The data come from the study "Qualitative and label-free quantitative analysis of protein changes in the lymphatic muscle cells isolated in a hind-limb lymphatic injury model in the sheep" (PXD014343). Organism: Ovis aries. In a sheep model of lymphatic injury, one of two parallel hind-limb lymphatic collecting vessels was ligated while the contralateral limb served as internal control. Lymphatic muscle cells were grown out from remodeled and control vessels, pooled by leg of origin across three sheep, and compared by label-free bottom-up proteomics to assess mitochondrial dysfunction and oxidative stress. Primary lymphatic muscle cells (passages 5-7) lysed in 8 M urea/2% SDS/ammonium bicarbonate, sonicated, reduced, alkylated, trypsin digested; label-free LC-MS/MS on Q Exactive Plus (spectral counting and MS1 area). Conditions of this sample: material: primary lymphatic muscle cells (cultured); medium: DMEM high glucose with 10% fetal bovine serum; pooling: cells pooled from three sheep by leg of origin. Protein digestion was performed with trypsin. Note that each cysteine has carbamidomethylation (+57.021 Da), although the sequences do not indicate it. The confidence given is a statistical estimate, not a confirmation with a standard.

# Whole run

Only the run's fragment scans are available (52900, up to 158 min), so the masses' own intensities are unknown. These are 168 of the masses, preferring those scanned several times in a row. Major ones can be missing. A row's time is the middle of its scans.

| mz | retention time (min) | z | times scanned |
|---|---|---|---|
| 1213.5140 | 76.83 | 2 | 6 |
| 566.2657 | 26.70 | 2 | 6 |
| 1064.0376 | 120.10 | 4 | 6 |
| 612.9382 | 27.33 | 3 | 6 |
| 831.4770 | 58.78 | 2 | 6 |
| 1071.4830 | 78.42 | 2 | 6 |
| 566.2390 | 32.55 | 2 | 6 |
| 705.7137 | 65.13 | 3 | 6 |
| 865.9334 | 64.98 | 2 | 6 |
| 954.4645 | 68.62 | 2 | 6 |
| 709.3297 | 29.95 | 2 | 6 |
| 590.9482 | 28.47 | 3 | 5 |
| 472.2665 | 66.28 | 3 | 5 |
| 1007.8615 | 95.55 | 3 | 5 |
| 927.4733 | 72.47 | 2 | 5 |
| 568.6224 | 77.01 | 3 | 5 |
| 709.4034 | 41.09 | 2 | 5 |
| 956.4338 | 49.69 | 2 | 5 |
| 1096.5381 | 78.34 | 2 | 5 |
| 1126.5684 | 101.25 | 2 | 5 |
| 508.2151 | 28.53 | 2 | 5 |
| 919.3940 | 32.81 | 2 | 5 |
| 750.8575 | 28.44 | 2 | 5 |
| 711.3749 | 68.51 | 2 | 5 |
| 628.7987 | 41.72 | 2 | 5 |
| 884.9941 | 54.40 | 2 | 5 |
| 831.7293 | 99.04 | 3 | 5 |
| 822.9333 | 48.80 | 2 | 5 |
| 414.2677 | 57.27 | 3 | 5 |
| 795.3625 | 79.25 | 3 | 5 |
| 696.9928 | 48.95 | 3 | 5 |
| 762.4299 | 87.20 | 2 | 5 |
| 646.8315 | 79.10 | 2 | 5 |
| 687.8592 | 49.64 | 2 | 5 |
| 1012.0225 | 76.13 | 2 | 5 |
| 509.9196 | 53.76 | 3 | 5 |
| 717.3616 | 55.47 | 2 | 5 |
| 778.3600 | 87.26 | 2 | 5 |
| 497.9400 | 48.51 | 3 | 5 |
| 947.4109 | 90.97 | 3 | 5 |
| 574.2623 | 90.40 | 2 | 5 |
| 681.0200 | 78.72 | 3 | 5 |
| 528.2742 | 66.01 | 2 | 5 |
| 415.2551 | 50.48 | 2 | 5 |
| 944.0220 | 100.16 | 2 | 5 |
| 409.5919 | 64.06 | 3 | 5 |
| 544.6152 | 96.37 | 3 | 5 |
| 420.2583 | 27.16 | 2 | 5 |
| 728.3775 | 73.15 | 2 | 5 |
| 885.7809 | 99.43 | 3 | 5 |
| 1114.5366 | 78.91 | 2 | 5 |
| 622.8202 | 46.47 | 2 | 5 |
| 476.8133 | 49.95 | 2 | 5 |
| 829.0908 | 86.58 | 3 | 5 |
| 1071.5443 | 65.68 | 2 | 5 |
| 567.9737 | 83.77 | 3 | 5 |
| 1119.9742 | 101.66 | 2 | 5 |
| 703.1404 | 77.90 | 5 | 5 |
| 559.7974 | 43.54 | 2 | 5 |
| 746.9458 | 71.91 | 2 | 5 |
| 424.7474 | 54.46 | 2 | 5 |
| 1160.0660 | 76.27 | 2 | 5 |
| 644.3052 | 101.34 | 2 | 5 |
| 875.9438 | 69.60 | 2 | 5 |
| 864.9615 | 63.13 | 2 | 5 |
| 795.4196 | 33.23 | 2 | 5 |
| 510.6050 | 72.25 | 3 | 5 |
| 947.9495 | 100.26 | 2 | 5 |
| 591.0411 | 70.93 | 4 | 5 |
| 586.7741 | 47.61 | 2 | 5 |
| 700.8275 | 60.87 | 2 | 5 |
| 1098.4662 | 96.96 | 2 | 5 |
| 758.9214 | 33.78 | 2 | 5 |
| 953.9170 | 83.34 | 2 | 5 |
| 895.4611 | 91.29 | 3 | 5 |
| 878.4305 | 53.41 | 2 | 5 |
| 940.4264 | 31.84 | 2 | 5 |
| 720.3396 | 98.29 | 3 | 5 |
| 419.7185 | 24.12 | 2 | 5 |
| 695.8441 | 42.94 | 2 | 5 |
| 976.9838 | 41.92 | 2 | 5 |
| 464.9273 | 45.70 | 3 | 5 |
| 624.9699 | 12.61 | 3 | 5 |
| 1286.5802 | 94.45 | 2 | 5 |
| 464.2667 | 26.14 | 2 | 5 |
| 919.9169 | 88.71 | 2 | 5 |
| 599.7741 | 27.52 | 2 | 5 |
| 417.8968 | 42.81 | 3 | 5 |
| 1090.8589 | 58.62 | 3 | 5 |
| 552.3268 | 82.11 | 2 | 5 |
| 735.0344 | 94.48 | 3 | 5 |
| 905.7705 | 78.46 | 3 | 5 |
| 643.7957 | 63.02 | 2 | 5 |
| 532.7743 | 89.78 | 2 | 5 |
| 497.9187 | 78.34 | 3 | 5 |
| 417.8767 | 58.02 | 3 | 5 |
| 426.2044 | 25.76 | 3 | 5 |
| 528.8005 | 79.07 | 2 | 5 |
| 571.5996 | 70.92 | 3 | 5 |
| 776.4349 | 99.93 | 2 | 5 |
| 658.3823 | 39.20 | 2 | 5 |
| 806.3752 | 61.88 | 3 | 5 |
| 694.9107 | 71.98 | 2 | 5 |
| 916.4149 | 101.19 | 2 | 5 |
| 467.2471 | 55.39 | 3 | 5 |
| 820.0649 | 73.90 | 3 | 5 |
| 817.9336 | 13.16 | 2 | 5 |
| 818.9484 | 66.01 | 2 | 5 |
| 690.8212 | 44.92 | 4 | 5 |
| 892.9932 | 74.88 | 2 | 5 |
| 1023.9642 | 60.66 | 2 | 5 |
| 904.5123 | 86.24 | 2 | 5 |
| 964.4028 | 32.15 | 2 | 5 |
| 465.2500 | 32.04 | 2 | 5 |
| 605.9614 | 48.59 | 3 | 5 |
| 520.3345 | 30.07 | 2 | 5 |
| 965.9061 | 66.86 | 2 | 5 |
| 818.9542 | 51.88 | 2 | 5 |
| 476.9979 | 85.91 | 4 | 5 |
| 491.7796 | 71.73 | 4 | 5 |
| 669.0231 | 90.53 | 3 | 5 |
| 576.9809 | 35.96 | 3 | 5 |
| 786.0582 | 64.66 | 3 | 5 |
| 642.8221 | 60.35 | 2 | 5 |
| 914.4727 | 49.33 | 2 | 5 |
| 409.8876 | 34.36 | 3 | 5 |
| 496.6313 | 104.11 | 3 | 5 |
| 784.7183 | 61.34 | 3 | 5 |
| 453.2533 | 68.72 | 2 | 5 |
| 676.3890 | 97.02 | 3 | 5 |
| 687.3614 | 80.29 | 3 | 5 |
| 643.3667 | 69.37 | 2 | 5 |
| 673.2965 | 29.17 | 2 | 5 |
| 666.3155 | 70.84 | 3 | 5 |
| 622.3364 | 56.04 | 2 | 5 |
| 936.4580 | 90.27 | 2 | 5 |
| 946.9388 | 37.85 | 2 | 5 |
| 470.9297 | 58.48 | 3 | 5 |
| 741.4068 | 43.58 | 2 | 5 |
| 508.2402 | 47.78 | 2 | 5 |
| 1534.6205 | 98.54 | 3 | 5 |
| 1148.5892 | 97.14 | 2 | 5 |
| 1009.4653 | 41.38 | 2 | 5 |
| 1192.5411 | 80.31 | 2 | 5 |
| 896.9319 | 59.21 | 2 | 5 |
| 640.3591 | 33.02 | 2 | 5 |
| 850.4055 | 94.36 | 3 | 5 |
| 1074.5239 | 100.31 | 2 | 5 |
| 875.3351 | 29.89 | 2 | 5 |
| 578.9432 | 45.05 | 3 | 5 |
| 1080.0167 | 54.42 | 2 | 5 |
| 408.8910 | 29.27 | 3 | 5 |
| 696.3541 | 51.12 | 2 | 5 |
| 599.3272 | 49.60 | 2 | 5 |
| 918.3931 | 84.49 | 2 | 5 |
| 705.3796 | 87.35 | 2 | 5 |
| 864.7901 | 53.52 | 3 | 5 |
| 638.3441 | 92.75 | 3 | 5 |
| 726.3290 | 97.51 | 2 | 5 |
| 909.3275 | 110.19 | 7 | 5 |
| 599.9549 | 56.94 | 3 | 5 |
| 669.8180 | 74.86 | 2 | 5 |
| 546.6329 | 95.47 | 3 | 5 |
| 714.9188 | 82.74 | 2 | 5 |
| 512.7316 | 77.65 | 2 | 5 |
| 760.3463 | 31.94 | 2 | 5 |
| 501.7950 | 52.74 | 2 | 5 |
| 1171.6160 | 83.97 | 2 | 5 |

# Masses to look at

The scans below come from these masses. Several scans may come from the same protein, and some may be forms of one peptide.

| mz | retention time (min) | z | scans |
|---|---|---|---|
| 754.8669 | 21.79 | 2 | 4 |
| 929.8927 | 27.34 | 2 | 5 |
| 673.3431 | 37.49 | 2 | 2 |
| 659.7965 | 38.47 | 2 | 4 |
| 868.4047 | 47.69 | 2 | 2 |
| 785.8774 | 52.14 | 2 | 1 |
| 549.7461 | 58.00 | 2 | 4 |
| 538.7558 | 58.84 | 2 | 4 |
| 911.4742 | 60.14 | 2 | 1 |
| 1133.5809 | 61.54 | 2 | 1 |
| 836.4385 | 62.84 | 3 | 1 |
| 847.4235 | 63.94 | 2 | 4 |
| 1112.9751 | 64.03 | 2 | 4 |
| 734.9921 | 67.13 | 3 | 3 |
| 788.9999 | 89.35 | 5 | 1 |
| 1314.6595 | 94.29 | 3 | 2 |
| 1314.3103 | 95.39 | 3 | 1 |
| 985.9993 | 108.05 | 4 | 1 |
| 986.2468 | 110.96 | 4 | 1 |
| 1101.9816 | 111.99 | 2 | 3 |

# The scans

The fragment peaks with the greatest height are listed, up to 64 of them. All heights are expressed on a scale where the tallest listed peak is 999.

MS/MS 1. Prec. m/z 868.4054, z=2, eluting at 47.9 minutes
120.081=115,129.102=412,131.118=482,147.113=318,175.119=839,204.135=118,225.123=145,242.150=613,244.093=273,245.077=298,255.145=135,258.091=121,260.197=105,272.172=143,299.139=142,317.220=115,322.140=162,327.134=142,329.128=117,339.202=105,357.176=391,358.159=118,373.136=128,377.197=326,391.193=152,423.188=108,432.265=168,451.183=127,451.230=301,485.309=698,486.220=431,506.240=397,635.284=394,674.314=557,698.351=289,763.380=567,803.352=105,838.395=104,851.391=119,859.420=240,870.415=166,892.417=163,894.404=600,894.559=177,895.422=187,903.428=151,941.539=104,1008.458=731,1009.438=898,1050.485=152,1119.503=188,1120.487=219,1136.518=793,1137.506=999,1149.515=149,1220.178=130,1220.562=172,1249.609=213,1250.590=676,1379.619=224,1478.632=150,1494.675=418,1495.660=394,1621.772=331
Top hit: LQDEIQN[+0.9840]MKEEMAR (prob. 85%) or LQDEIQ[+0.9840]NMKEEMAR (prob. 10%)
The site of the modification is ambiguous.
Protein: Vimentin (JEQ12_004197, A0A6P3EK74)
Annotated peaks for the leading candidate:
175.119 → y1
225.123 → b2-NH3
242.150 → b2
244.093 → int(QD)
245.077 → int(DE)
357.176 → b3
358.159 → int(DEI)
373.136 → int(QDE)
377.197 → y3
486.220 → b4
506.240 → y4
635.284 → y5
763.380 → y6
803.352 → y13-NH3 2+
894.404 → y7
1009.438 → y8
1119.503 → y9-H2O
1120.487 → y9-NH3
1137.506 → y9
1250.590 → y10
1379.619 → y11
1494.675 → y12

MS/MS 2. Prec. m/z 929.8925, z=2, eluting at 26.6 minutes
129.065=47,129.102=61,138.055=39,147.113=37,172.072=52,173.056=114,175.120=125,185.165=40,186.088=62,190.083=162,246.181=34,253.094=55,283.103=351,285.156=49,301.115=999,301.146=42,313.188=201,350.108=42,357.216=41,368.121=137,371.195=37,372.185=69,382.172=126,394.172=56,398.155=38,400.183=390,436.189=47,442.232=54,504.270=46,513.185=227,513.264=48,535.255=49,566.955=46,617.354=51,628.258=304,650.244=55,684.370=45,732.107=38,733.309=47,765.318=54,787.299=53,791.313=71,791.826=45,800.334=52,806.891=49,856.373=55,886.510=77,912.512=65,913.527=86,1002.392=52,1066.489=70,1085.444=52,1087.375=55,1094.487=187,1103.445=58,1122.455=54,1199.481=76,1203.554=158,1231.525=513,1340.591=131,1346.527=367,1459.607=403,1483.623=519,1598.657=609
Top hit: not identified

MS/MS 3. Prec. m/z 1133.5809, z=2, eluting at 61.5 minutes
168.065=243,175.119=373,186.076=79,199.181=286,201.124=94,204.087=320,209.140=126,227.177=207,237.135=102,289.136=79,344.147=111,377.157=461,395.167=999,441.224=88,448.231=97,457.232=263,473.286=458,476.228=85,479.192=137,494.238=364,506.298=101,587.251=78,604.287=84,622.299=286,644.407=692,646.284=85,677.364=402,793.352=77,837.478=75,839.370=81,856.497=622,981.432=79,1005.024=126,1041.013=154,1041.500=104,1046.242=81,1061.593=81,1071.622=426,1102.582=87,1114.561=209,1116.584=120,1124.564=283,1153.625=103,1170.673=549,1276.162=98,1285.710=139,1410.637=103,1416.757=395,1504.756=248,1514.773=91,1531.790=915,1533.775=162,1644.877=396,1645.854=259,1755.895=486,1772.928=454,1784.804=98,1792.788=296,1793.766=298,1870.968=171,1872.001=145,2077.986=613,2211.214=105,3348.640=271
Top hit: EQHVQIDMDVSKPDLTAALR (prob. 99%)
Protein: Vimentin (JEQ12_004197, A0A6P3EK74)
Annotated peaks:
175.119 → y1
209.140 → int(HV-CO)
237.135 → int(HV)
377.157 → b3-H2O
395.167 → b3
476.228 → b4-H2O
494.238 → b4
604.287 → b5-H2O
622.299 → b5
644.407 → y6
856.497 → y8
981.432 → b8
1005.024 → y18 2+
1071.622 → y10
1124.564 → precursor-H2O 2+
1170.673 → y11
1285.710 → y12
1416.757 → y13
1514.773 → y14-NH3
1531.790 → y14
1644.877 → y15
1755.895 → y16-NH3
1772.928 → y16
1872.001 → y17

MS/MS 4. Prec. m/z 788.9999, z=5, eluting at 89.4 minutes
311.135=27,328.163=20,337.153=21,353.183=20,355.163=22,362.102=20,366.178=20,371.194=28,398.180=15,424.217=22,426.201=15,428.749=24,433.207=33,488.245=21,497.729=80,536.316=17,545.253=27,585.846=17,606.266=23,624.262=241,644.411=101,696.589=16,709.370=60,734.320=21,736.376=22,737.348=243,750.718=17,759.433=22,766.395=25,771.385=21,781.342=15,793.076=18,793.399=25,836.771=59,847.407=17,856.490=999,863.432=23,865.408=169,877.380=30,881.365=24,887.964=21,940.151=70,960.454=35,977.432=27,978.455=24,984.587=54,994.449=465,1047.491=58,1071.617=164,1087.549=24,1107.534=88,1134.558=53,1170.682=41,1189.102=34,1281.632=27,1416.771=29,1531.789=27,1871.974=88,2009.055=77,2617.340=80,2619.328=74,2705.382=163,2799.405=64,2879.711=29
Against scan 3, this peptide measures about 1674.82 Da heavier. Recurring here: scan 3's y6, y8, y10, y11 and y14.
Top hit: LHDEEIQELQAQIQEQHVQIDMDVSKPDLTAALR (prob. 90%)
Protein: Vimentin (JEQ12_004197, A0A6P3EK74)
Annotated peaks:
328.163 → int(QAQ)
353.183 → int(EIQ-H2O)
362.102 → int(DMD)
366.178 → b3
371.194 → int(EIQ)
428.749 → y8 2+
433.207 → b7 2+
497.729 → b8 2+
536.316 → y10 2+
585.846 → y11 2+
624.262 → b5
644.411 → y6
737.348 → b6
759.433 → y7
766.395 → y14 2+
856.490 → y8
865.408 → b7
977.432 → b8-NH3
984.587 → y9
994.449 → b8
1071.617 → y10
1107.534 → b9
1170.682 → y11
1189.102 → y21-NH3 2+
1531.789 → y14
2009.055 → y18
2617.340 → y23-H2O

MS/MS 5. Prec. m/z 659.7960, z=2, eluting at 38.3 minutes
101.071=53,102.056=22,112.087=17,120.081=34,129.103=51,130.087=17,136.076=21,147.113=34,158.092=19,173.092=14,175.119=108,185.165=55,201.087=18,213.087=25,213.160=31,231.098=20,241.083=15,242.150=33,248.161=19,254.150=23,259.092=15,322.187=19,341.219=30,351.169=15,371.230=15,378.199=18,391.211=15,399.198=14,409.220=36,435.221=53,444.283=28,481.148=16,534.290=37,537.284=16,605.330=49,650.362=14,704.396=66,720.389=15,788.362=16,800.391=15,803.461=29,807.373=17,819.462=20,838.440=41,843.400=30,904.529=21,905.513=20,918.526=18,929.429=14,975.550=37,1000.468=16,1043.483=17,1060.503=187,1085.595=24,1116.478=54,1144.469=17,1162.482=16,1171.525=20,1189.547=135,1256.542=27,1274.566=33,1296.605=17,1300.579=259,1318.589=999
Top hit: EEAESTLQSFR with a sodium ion in place of a proton (+21.982 Da) (unlocalised) (prob. 90%)
Protein: Vimentin (JEQ12_004197, A0A6P3EK74)
Annotated peaks:
101.071 → imm(Q)
102.056 → a1
112.087 → imm(R-NH3)
120.081 → imm(F)
158.092 → y1-NH3
175.119 → y1
231.098 → a2
241.083 → b2-H2O
259.092 → b2
322.187 → y2
391.211 → y3-H2O
409.220 → y3
537.284 → y4
650.362 → y5
838.440 → y7
1043.483 → y9-NH3
1060.503 → y9
1116.478 → a10
1144.469 → b10
1171.525 → y10-H2O
1189.547 → y10
1318.589 → precursor

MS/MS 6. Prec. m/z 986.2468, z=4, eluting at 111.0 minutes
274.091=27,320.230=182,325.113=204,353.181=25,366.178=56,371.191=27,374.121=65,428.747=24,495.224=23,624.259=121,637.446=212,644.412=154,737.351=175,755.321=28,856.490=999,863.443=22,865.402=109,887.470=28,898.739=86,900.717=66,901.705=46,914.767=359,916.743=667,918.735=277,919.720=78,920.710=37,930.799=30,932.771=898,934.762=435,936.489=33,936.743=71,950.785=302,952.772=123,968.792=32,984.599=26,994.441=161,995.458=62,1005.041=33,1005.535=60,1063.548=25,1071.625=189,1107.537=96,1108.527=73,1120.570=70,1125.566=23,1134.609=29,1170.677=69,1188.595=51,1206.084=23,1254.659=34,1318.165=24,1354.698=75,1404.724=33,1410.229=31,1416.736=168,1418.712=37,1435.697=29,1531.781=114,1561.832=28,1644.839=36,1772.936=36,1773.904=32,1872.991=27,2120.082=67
Top hit: LHDEEIQELQAQIQEQHVQIDMDVSKPDLTAALR at M+1 (prob. 55%) or LHDEEIQELQAQIQEQHVQ[+0.9840]IDMDVSKPDLTAALR (prob. 20%) or LHDEEIQELQAQIQEQ[+0.9840]HVQIDMDVSKPDLTAALR (prob. 5%)
Protein: Vimentin (JEQ12_004197, A0A6P3EK74), if the peptide is right
Annotated peaks for the leading candidate:
353.181 → int(EIQ-H2O)
366.178 → b3
371.191 → int(EIQ)
374.121 → int(DEE)
428.747 → y8 2+
495.224 → b4
624.259 → b5
644.412 → y6
737.351 → b6
856.490 → y8
865.402 → b7
936.489 → y17 2+
984.599 → y9
994.441 → b8
1005.041 → y18 2+
1005.535 → y18 2+ 13C
1071.625 → y10
1107.537 → b9
1170.677 → y11
1188.595 → y21-H2O 2+
1318.165 → y23 2+
1416.736 → y13
1435.697 → b24 2+
1531.781 → y14
1644.839 → y15
1772.936 → y16
2120.082 → y19-NH3

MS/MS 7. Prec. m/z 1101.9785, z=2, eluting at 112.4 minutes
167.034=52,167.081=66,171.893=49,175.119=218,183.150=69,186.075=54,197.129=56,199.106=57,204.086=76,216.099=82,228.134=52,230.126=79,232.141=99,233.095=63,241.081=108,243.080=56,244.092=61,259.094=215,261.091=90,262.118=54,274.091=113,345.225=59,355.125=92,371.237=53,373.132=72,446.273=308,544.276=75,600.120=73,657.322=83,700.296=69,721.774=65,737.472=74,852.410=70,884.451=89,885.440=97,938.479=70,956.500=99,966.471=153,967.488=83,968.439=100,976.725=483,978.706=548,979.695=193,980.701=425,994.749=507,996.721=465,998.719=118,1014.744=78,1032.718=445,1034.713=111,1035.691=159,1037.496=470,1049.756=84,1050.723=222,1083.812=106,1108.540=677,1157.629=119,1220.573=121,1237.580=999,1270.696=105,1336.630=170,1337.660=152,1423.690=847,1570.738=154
Top hit: EMEENFSVEAANYQDTIGR (prob. 99%)
Protein: Vimentin (JEQ12_004197, A0A6P3EK74)
Annotated peaks:
175.119 → y1
216.099 → int(EN-CO)
232.141 → y2
233.095 → a2
241.081 → int(EE-H2O)
243.080 → b2-H2O
244.092 → int(EN)
259.094 → int(EE)
261.091 → b2
262.118 → int(NF)
345.225 → y3
355.125 → int(EEN-H2O)
373.132 → int(EEN)
446.273 → y4
544.276 → y5-NH3
966.471 → y8
1037.496 → y9
1108.540 → y10
1237.580 → y11
1423.690 → y13
1570.738 → y14

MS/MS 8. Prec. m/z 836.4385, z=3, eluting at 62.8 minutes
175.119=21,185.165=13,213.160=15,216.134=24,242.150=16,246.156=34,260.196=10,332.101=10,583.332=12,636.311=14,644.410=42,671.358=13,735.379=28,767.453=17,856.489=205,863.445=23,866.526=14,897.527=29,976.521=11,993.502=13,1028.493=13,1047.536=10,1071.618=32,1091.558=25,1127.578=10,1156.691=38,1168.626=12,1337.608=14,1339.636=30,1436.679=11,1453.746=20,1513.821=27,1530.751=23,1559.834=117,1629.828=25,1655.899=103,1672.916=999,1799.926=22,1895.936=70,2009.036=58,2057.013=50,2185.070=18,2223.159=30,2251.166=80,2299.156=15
Relative to scan 3, this peptide measures about 241.15 Da heavier. Recurring here: scan 3's y1, y6, y8 and y10. Shifted by that mass: scan 3's b3 to 636.311 (b5 here), b4 to 735.379 (b6 here), b5 to 863.445 (b7 here).
Top hit: IQEQHVQIDMDVSKPDLTAALR (prob. 99%)
Protein: Vimentin (JEQ12_004197, A0A6P3EK74)
Annotated peaks:
175.119 → y1
242.150 → b2
636.311 → b5
644.410 → y6
735.379 → b6
856.489 → y8
863.445 → b7
976.521 → b8
1071.618 → y10
1091.558 → b9
1337.608 → b11
1436.679 → b12
2009.036 → y18

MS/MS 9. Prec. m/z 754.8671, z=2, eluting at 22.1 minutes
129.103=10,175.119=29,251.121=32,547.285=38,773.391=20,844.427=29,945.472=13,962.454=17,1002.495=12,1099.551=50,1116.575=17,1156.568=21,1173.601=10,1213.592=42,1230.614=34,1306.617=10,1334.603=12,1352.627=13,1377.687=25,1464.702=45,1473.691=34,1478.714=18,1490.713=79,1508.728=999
Top hit: MFGGPGTASRPSSTR (prob. 90%)
Protein: Vimentin (JEQ12_004197, A0A6P3EK74)
Annotated peaks:
175.119 → y1
251.121 → a2
547.285 → y5
773.391 → y7-NH3
844.427 → y8-NH3
945.472 → y9-NH3
962.454 → b10
1002.495 → y10-NH3
1099.551 → y11-NH3
1116.575 → y11
1156.568 → y12-NH3
1173.601 → y12
1213.592 → y13-NH3
1230.614 → y13
1306.617 → a14
1334.603 → b14
1377.687 → y14
1508.728 → precursor

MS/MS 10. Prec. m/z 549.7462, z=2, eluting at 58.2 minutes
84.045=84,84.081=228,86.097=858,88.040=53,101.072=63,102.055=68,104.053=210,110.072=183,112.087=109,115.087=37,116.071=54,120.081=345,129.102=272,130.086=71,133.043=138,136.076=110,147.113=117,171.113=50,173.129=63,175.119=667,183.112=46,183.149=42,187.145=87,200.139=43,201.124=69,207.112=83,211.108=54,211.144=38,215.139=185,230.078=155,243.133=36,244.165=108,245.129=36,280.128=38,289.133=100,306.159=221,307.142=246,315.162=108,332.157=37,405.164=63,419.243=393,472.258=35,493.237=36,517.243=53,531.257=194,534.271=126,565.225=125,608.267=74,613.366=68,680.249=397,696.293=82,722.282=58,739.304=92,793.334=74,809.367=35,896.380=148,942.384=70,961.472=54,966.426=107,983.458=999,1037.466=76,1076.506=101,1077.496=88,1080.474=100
Top hit: DNLAEDIMR and a sodium ion in place of a proton (+21.982 Da), position not fixed by the fragments (prob. 90%)
Protein: Vimentin (JEQ12_004197, A0A6P3EK74)
Annotated peaks:
84.045 → imm(E-H2O)
86.097 → imm(L/I)
88.040 → imm(D)
102.055 → imm(E)
104.053 → imm(M)
112.087 → imm(R-NH3)
175.119 → y1
289.133 → y2-NH3
306.159 → y2
332.157 → y5 2+
419.243 → y3
517.243 → y4-NH3
534.271 → y4
565.225 → b5
680.249 → b6
793.334 → b7
961.472 → y8

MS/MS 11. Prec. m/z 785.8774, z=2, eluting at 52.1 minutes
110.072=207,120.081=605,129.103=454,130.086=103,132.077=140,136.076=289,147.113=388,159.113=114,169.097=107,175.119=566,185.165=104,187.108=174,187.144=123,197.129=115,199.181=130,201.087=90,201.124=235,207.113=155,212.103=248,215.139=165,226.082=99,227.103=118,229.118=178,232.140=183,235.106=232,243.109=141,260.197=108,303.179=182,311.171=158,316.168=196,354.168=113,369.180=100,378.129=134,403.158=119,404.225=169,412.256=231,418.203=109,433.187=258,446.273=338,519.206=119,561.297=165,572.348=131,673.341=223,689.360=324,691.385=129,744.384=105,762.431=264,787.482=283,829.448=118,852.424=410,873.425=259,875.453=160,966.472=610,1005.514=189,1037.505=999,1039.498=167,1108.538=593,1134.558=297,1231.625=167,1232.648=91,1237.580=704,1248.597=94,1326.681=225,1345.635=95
Compared with scan 7, this peptide measures about 632.20 Da lighter. Shared peaks include scan 7's y1, y2, y4, y8, y9, y10 and y11.
Top hit: FSVEAANYQDTIGR (prob. 99%)
Protein: Vimentin (JEQ12_004197, A0A6P3EK74)
Annotated peaks:
120.081 → imm(F)
136.076 → imm(Y)
159.113 → int(SV-CO)
169.097 → int(SV-H2O)
175.119 → y1
187.108 → int(SV)
187.144 → int(TI-CO)
197.129 → int(TI-H2O)
201.087 → int(EA)
201.124 → int(VE-CO)
207.113 → a2
215.139 → int(TI)
229.118 → int(VE)
232.140 → y2
235.106 → b2
316.168 → b3-H2O
418.203 → y7-NH3 2+
446.273 → y4
561.297 → y5
689.360 → y6
852.424 → y7
966.472 → y8
1037.505 → y9
1108.538 → y10
1237.580 → y11

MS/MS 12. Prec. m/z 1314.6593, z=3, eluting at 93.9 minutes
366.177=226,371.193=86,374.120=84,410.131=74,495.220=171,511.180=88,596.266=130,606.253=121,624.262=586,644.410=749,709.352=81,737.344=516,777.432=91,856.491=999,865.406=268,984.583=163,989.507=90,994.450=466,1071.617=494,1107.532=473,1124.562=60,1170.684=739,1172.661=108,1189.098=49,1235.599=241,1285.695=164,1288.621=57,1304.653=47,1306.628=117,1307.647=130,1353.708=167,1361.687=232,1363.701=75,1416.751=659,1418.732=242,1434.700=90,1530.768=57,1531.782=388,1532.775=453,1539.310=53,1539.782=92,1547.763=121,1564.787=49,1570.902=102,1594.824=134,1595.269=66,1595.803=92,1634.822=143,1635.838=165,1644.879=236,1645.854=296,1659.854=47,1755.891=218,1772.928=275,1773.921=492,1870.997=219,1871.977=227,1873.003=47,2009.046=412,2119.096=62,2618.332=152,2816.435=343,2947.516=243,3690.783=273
Top hit: LHDEEIQELQAQIQEQHVQIDMDVSKPDLTAALR at M+1 (prob. 90%)
Protein: Vimentin (JEQ12_004197, A0A6P3EK74)
Annotated peaks:
366.177 → b3
371.193 → int(EIQ)
374.120 → int(DEE)
495.220 → b4
511.180 → int(HDEE)
596.266 → a5
606.253 → b5-H2O
624.262 → b5
644.410 → y6
709.352 → a6
737.344 → b6
856.491 → y8
865.406 → b7
984.583 → y9
994.450 → b8
1071.617 → y10
1107.532 → b9
1124.562 → y20-H2O 2+
1170.684 → y11
1189.098 → y21-NH3 2+
1235.599 → b10
1285.695 → y12
1288.621 → b11-H2O
1306.628 → b11
1353.708 → y24 2+
1416.751 → y13
1434.700 → b12
1531.782 → y14
1532.775 → y14 13C
1547.763 → b13
1644.879 → y15
1755.891 → y16-NH3
1772.928 → y16
1773.921 → y16 13C
1871.977 → y17
2009.046 → y18
2119.096 → y19-H2O
2618.332 → y23-NH3
2816.435 → y25-H2O
2947.516 → y26

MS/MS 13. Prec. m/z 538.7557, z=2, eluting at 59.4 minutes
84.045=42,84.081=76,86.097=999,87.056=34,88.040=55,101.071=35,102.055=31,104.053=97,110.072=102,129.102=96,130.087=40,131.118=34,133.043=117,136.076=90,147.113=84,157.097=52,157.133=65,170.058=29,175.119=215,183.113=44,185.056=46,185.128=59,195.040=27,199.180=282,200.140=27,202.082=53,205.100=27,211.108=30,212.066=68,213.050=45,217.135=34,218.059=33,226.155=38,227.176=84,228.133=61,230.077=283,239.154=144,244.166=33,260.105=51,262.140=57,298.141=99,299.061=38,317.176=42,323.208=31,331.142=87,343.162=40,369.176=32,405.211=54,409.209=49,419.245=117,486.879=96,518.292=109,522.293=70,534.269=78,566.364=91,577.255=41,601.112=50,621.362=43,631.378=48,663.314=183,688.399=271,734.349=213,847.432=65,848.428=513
Against scan 10, this peptide measures about 21.98 Da lighter. Recurring here: that scan's y1, y3 and y4.
Top hit: DNLAEDIMR (prob. 99%)
Protein: Vimentin (JEQ12_004197, A0A6P3EK74)
Annotated peaks:
84.045 → imm(E-H2O)
86.097 → imm(L/I)
87.056 → imm(N)
88.040 → a1
102.055 → imm(E)
104.053 → imm(M)
175.119 → y1
202.082 → a2
212.066 → b2-H2O
213.050 → b2-NH3
230.077 → b2
343.162 → b3
419.245 → y3
534.269 → y4
663.314 → y5
734.349 → y6
847.432 → y7
Probably co-isolated: LLCGLLTER (2+), giving b2 227.176, y3 405.211, y4 518.292, y5 631.378, y6 688.399, y7 848.428

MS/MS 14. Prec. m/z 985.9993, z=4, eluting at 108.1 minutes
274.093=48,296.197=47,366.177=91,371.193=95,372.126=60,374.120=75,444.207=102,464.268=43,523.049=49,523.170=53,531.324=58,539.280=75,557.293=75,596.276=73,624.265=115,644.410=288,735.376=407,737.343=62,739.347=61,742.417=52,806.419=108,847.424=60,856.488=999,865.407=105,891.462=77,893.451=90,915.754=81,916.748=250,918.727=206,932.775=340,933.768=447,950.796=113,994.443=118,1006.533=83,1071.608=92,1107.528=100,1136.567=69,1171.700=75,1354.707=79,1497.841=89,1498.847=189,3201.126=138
Same neutral mass as scan 4, at another charge, but 19 min later. Recurring here: scan 4's b5, b6, b7, b8, b9, y6, y8 and y10.
Top hit: LHDEEIQELQAQIQEQHVQIDMDVSKPDLTAALR (prob. 90%)
Protein: Vimentin (JEQ12_004197, A0A6P3EK74)
Annotated peaks:
366.177 → b3
371.193 → int(EIQ)
374.120 → int(DEE)
531.324 → y5
624.265 → b5
644.410 → y6
737.343 → b6
742.417 → y7-NH3
856.488 → y8
865.407 → b7
994.443 → b8
1071.608 → y10
1107.528 → b9

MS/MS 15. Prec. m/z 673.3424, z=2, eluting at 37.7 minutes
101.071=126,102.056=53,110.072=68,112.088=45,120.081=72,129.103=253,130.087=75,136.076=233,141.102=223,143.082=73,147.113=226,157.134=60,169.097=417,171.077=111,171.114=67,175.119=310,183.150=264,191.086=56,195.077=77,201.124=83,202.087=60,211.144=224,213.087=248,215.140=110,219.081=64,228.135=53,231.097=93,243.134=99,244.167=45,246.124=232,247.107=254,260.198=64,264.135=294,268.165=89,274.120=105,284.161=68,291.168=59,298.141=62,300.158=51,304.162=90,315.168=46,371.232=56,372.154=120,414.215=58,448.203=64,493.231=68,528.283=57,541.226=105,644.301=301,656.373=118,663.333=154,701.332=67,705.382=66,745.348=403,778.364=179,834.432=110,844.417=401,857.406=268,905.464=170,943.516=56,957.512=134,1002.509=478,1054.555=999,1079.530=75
Top hit: QYPLVTPNEER (prob. 98%)
Protein: Coatomer subunit beta' (JEQ12_001765, A0A6P3E8E1)
Annotated peaks:
101.071 → a1
102.056 → imm(E)
112.088 → imm(R-NH3)
136.076 → imm(Y)
175.119 → y1
264.135 → a2
274.120 → b2-H2O
304.162 → y2
372.154 → b3-NH3
644.301 → y5
745.348 → y6
844.417 → y7
1054.555 → y9

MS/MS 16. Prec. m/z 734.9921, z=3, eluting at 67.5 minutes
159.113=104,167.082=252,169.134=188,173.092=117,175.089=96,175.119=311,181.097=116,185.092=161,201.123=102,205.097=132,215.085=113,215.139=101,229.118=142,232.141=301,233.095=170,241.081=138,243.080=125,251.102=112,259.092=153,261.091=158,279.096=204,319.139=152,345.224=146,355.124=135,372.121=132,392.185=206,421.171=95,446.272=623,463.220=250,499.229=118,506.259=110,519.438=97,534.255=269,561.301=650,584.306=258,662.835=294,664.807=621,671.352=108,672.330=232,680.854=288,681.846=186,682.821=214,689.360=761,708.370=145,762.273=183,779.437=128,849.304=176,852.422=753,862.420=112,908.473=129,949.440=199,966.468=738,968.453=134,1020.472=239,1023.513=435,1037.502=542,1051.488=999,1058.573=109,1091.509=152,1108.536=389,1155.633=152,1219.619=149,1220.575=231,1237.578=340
Same neutral mass as scan 7, in a different charge state, but 45 min earlier. The peaks in common include that scan's y1, y2, y3, y4, y8, y9, y10 and y11.
Top hit: EMEENFSVEAANYQDTIGR (prob. 99%)
Protein: Vimentin (JEQ12_004197, A0A6P3EK74)
Annotated peaks:
175.119 → y1
201.123 → int(VE-CO)
215.139 → int(TI)
229.118 → int(VE)
232.141 → y2
233.095 → a2
241.081 → int(EE-H2O)
243.080 → b2-H2O
259.092 → int(EE)
261.091 → b2
345.224 → y3
372.121 → b3-H2O
446.272 → y4
463.220 → int(FSVE)
561.301 → y5
671.352 → y6-H2O
672.330 → y6-NH3
689.360 → y6
762.273 → b6-H2O
849.304 → b7-H2O
852.422 → y7
949.440 → y8-NH3
966.468 → y8
1020.472 → y9-NH3
1037.502 → y9
1091.509 → y10-NH3
1108.536 → y10
1237.578 → y11

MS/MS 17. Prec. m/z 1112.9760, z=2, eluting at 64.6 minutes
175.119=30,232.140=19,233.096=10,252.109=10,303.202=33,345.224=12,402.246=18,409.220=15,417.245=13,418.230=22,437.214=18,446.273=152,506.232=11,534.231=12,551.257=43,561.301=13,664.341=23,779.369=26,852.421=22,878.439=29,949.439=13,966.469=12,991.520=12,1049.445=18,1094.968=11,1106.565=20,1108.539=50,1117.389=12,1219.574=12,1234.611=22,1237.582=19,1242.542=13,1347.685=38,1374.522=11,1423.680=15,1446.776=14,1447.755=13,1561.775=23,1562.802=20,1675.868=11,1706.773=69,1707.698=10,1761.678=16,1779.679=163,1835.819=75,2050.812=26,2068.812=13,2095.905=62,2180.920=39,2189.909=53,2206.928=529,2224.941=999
Against scan 16, the neutral mass is about 21.98 Da heavier. The peaks in common include scan 16's y2, y3, y4, y5, y7, y8, y10 and y11.
Top hit: EMEENFSVEAANYQDTIGR plus a sodium ion in place of a proton (+21.982 Da), site not determined (prob. 90%)
Protein: Vimentin (JEQ12_004197, A0A6P3EK74)
Annotated peaks:
175.119 → y1
232.140 → y2
233.096 → a2
345.224 → y3
446.273 → y4
561.301 → y5
852.421 → y7
949.439 → y8-NH3
966.469 → y8
1108.539 → y10
1219.574 → y11-H2O
1237.582 → y11
1423.680 → y13
1761.678 → b15-H2O
1779.679 → b15
1835.819 → y16
2095.905 → y18
2224.941 → precursor

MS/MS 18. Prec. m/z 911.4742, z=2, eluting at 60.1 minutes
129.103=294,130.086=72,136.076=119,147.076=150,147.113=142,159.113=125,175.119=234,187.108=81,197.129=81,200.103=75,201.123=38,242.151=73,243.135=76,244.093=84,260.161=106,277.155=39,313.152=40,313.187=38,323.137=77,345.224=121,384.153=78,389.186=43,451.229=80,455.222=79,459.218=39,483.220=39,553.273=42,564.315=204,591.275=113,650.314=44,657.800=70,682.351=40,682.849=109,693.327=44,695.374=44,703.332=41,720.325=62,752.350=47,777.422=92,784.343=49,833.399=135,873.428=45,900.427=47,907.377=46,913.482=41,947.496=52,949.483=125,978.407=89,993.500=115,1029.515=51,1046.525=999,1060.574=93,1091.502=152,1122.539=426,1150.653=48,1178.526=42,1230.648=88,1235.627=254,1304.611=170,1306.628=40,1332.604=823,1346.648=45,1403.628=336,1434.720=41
Top hit: KLHDEEIQELQAQIQ (prob. 99%)
Protein: Vimentin (JEQ12_004197, A0A6P3EK74)
Annotated peaks:
147.076 → y1
242.151 → y2-H2O
243.135 → y2-NH3
260.161 → y2
682.351 → b11 2+
993.500 → b8
1122.539 → b9
1235.627 → b10
1346.648 → b11-NH3
1434.720 → b12

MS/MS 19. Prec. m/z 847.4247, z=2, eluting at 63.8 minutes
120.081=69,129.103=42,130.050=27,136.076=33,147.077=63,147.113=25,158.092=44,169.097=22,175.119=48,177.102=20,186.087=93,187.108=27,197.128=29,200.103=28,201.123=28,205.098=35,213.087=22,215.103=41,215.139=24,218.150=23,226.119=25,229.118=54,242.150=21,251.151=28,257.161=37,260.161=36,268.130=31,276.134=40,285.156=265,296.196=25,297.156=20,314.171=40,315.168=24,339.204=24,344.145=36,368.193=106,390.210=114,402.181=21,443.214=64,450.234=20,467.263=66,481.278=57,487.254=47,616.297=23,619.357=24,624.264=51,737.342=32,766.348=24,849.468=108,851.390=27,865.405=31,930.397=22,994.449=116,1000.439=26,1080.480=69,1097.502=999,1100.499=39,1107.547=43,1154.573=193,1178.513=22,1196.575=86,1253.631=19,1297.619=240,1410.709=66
Compared with scan 18, the neutral mass is about 128.10 Da lighter. The peaks in common include scan 18's y1 and y2. Shifted by that mass: scan 18's b8 to 865.405 (b7 here), b9 to 994.449 (b8 here).
Top hit: LHDEEIQELQAQIQ (prob. 90%)
Protein: Vimentin (JEQ12_004197, A0A6P3EK74)
Annotated peaks:
130.050 → y1-NH3
147.077 → y1
242.150 → y2-H2O
251.151 → b2
260.161 → y2
624.264 → b5
737.342 → b6
865.405 → b7
994.449 → b8

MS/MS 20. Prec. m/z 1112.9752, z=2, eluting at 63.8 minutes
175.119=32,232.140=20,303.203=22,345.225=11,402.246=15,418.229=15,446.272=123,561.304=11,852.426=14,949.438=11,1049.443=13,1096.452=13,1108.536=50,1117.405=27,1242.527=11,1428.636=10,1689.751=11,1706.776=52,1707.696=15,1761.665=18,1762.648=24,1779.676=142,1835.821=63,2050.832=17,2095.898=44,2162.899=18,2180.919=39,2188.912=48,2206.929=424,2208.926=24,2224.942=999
Same precursor as scan 17. The peaks in common include scan 17's y2, y3, y4, y5, y7, y10, y16 and y18.
Top hit: EMEENFSVEAANYQDTIGR with a sodium ion in place of a proton (+21.982 Da); the site is not settled (prob. 90%)
Protein: Vimentin (JEQ12_004197, A0A6P3EK74)
Annotated peaks:
175.119 → y1
232.140 → y2
345.225 → y3
446.272 → y4
561.304 → y5
852.426 → y7
949.438 → y8-NH3
1108.536 → y10
1117.405 → b9
1761.665 → b15-H2O
1762.648 → b15-NH3
1779.676 → b15
1835.821 → y16
2050.832 → b18
2095.898 → y18
2224.942 → precursor

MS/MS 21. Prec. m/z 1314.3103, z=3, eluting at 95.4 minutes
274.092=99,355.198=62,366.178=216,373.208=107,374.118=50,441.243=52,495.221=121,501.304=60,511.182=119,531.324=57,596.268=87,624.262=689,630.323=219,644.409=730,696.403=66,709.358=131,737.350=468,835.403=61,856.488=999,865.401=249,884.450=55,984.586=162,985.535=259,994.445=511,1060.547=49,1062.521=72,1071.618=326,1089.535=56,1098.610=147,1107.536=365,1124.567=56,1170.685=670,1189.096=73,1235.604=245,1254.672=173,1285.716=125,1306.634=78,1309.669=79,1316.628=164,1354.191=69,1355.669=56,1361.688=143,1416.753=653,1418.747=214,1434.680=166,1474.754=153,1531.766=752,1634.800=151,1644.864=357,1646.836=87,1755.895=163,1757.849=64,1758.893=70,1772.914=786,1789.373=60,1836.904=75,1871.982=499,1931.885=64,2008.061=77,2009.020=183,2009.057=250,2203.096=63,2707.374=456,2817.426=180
Compared with scan 19, this peptide measures about 2247.07 Da heavier. Recurring here: that scan's b5, b6, b7 and b8.
Top hit: LHDEEIQELQAQIQEQHVQIDMDVSQPDLTAALR (prob. 99%)
Protein: a variant or close relative of Vimentin (JEQ12_004197, A0A6P3EK74)
Annotated peaks:
366.178 → b3
374.118 → int(DEE)
495.221 → b4
511.182 → int(HDEE)
531.324 → y5
596.268 → a5
624.262 → b5
644.409 → y6
709.358 → a6
737.350 → b6
856.488 → y8
865.401 → b7
994.445 → b8
1060.547 → y19-NH3 2+
1089.535 → b9-H2O
1107.536 → b9
1124.567 → y20-H2O 2+
1189.096 → y21-NH3 2+
1235.604 → b10
1306.634 → b11
1309.669 → y23-NH3 2+
1434.680 → b12
1531.766 → y14
1772.914 → y16
1836.904 → y32-H2O 2+
1871.982 → y17
2009.020 → y18
2817.426 → y25-NH3

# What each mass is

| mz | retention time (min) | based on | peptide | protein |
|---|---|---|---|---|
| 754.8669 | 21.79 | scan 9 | MFGGPGTASRPSSTR | Vimentin (A0A6P3EK74) |
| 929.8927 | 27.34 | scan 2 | unassigned | - |
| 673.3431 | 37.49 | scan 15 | QYPLVTPNEER | Coatomer subunit beta' (A0A6P3E8E1) |
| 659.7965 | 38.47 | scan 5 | EEAESTLQSFR with a sodium ion in place of a proton (+21.982 Da) (unlocalised) | Vimentin (A0A6P3EK74) |
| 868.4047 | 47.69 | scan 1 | LQDEIQN[+0.9840]MKEEMAR (site uncertain) | Vimentin (A0A6P3EK74) |
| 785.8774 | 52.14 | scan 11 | FSVEAANYQDTIGR | Vimentin (A0A6P3EK74) |
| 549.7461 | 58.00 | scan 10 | DNLAEDIMR and a sodium ion in place of a proton (+21.982 Da), position not fixed by the fragments | Vimentin (A0A6P3EK74) |
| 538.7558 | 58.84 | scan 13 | DNLAEDIMR | Vimentin (A0A6P3EK74) |
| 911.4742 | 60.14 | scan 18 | KLHDEEIQELQAQIQ | Vimentin (A0A6P3EK74) |
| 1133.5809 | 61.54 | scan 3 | EQHVQIDMDVSKPDLTAALR | Vimentin (A0A6P3EK74) |
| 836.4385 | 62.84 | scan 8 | IQEQHVQIDMDVSKPDLTAALR | Vimentin (A0A6P3EK74) |
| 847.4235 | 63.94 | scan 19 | LHDEEIQELQAQIQ | Vimentin (A0A6P3EK74) |
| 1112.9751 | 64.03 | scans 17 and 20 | EMEENFSVEAANYQDTIGR + a sodium ion in place of a proton (+21.982 Da) (site open) | Vimentin (A0A6P3EK74) |
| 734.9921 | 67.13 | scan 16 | EMEENFSVEAANYQDTIGR | Vimentin (A0A6P3EK74) |
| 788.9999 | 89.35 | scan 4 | LHDEEIQELQAQIQEQHVQIDMDVSKPDLTAALR | Vimentin (A0A6P3EK74) |
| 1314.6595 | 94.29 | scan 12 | LHDEEIQELQAQIQEQHVQIDMDVSKPDLTAALR at M+1 | Vimentin (A0A6P3EK74) |
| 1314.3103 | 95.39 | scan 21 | LHDEEIQELQAQIQEQHVQIDMDVSQPDLTAALR | a variant or close relative of Vimentin (A0A6P3EK74) |
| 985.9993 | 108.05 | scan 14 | LHDEEIQELQAQIQEQHVQIDMDVSKPDLTAALR | Vimentin (A0A6P3EK74) |
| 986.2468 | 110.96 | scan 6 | LHDEEIQELQAQIQEQHVQIDMDVSKPDLTAALR at M+1 (uncertain) | Vimentin (A0A6P3EK74), if the peptide is right |
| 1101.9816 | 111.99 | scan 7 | EMEENFSVEAANYQDTIGR | Vimentin (A0A6P3EK74) |

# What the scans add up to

- Scans 1, 3, 4, 5, 7, 8, 9, 10, 11, 12, 13, 14, 16, 17, 18, 19, 20 and 21: 12 peptides of Vimentin (JEQ12_004197, A0A6P3EK74) or of its close relatives. Scan 6 may belong here too.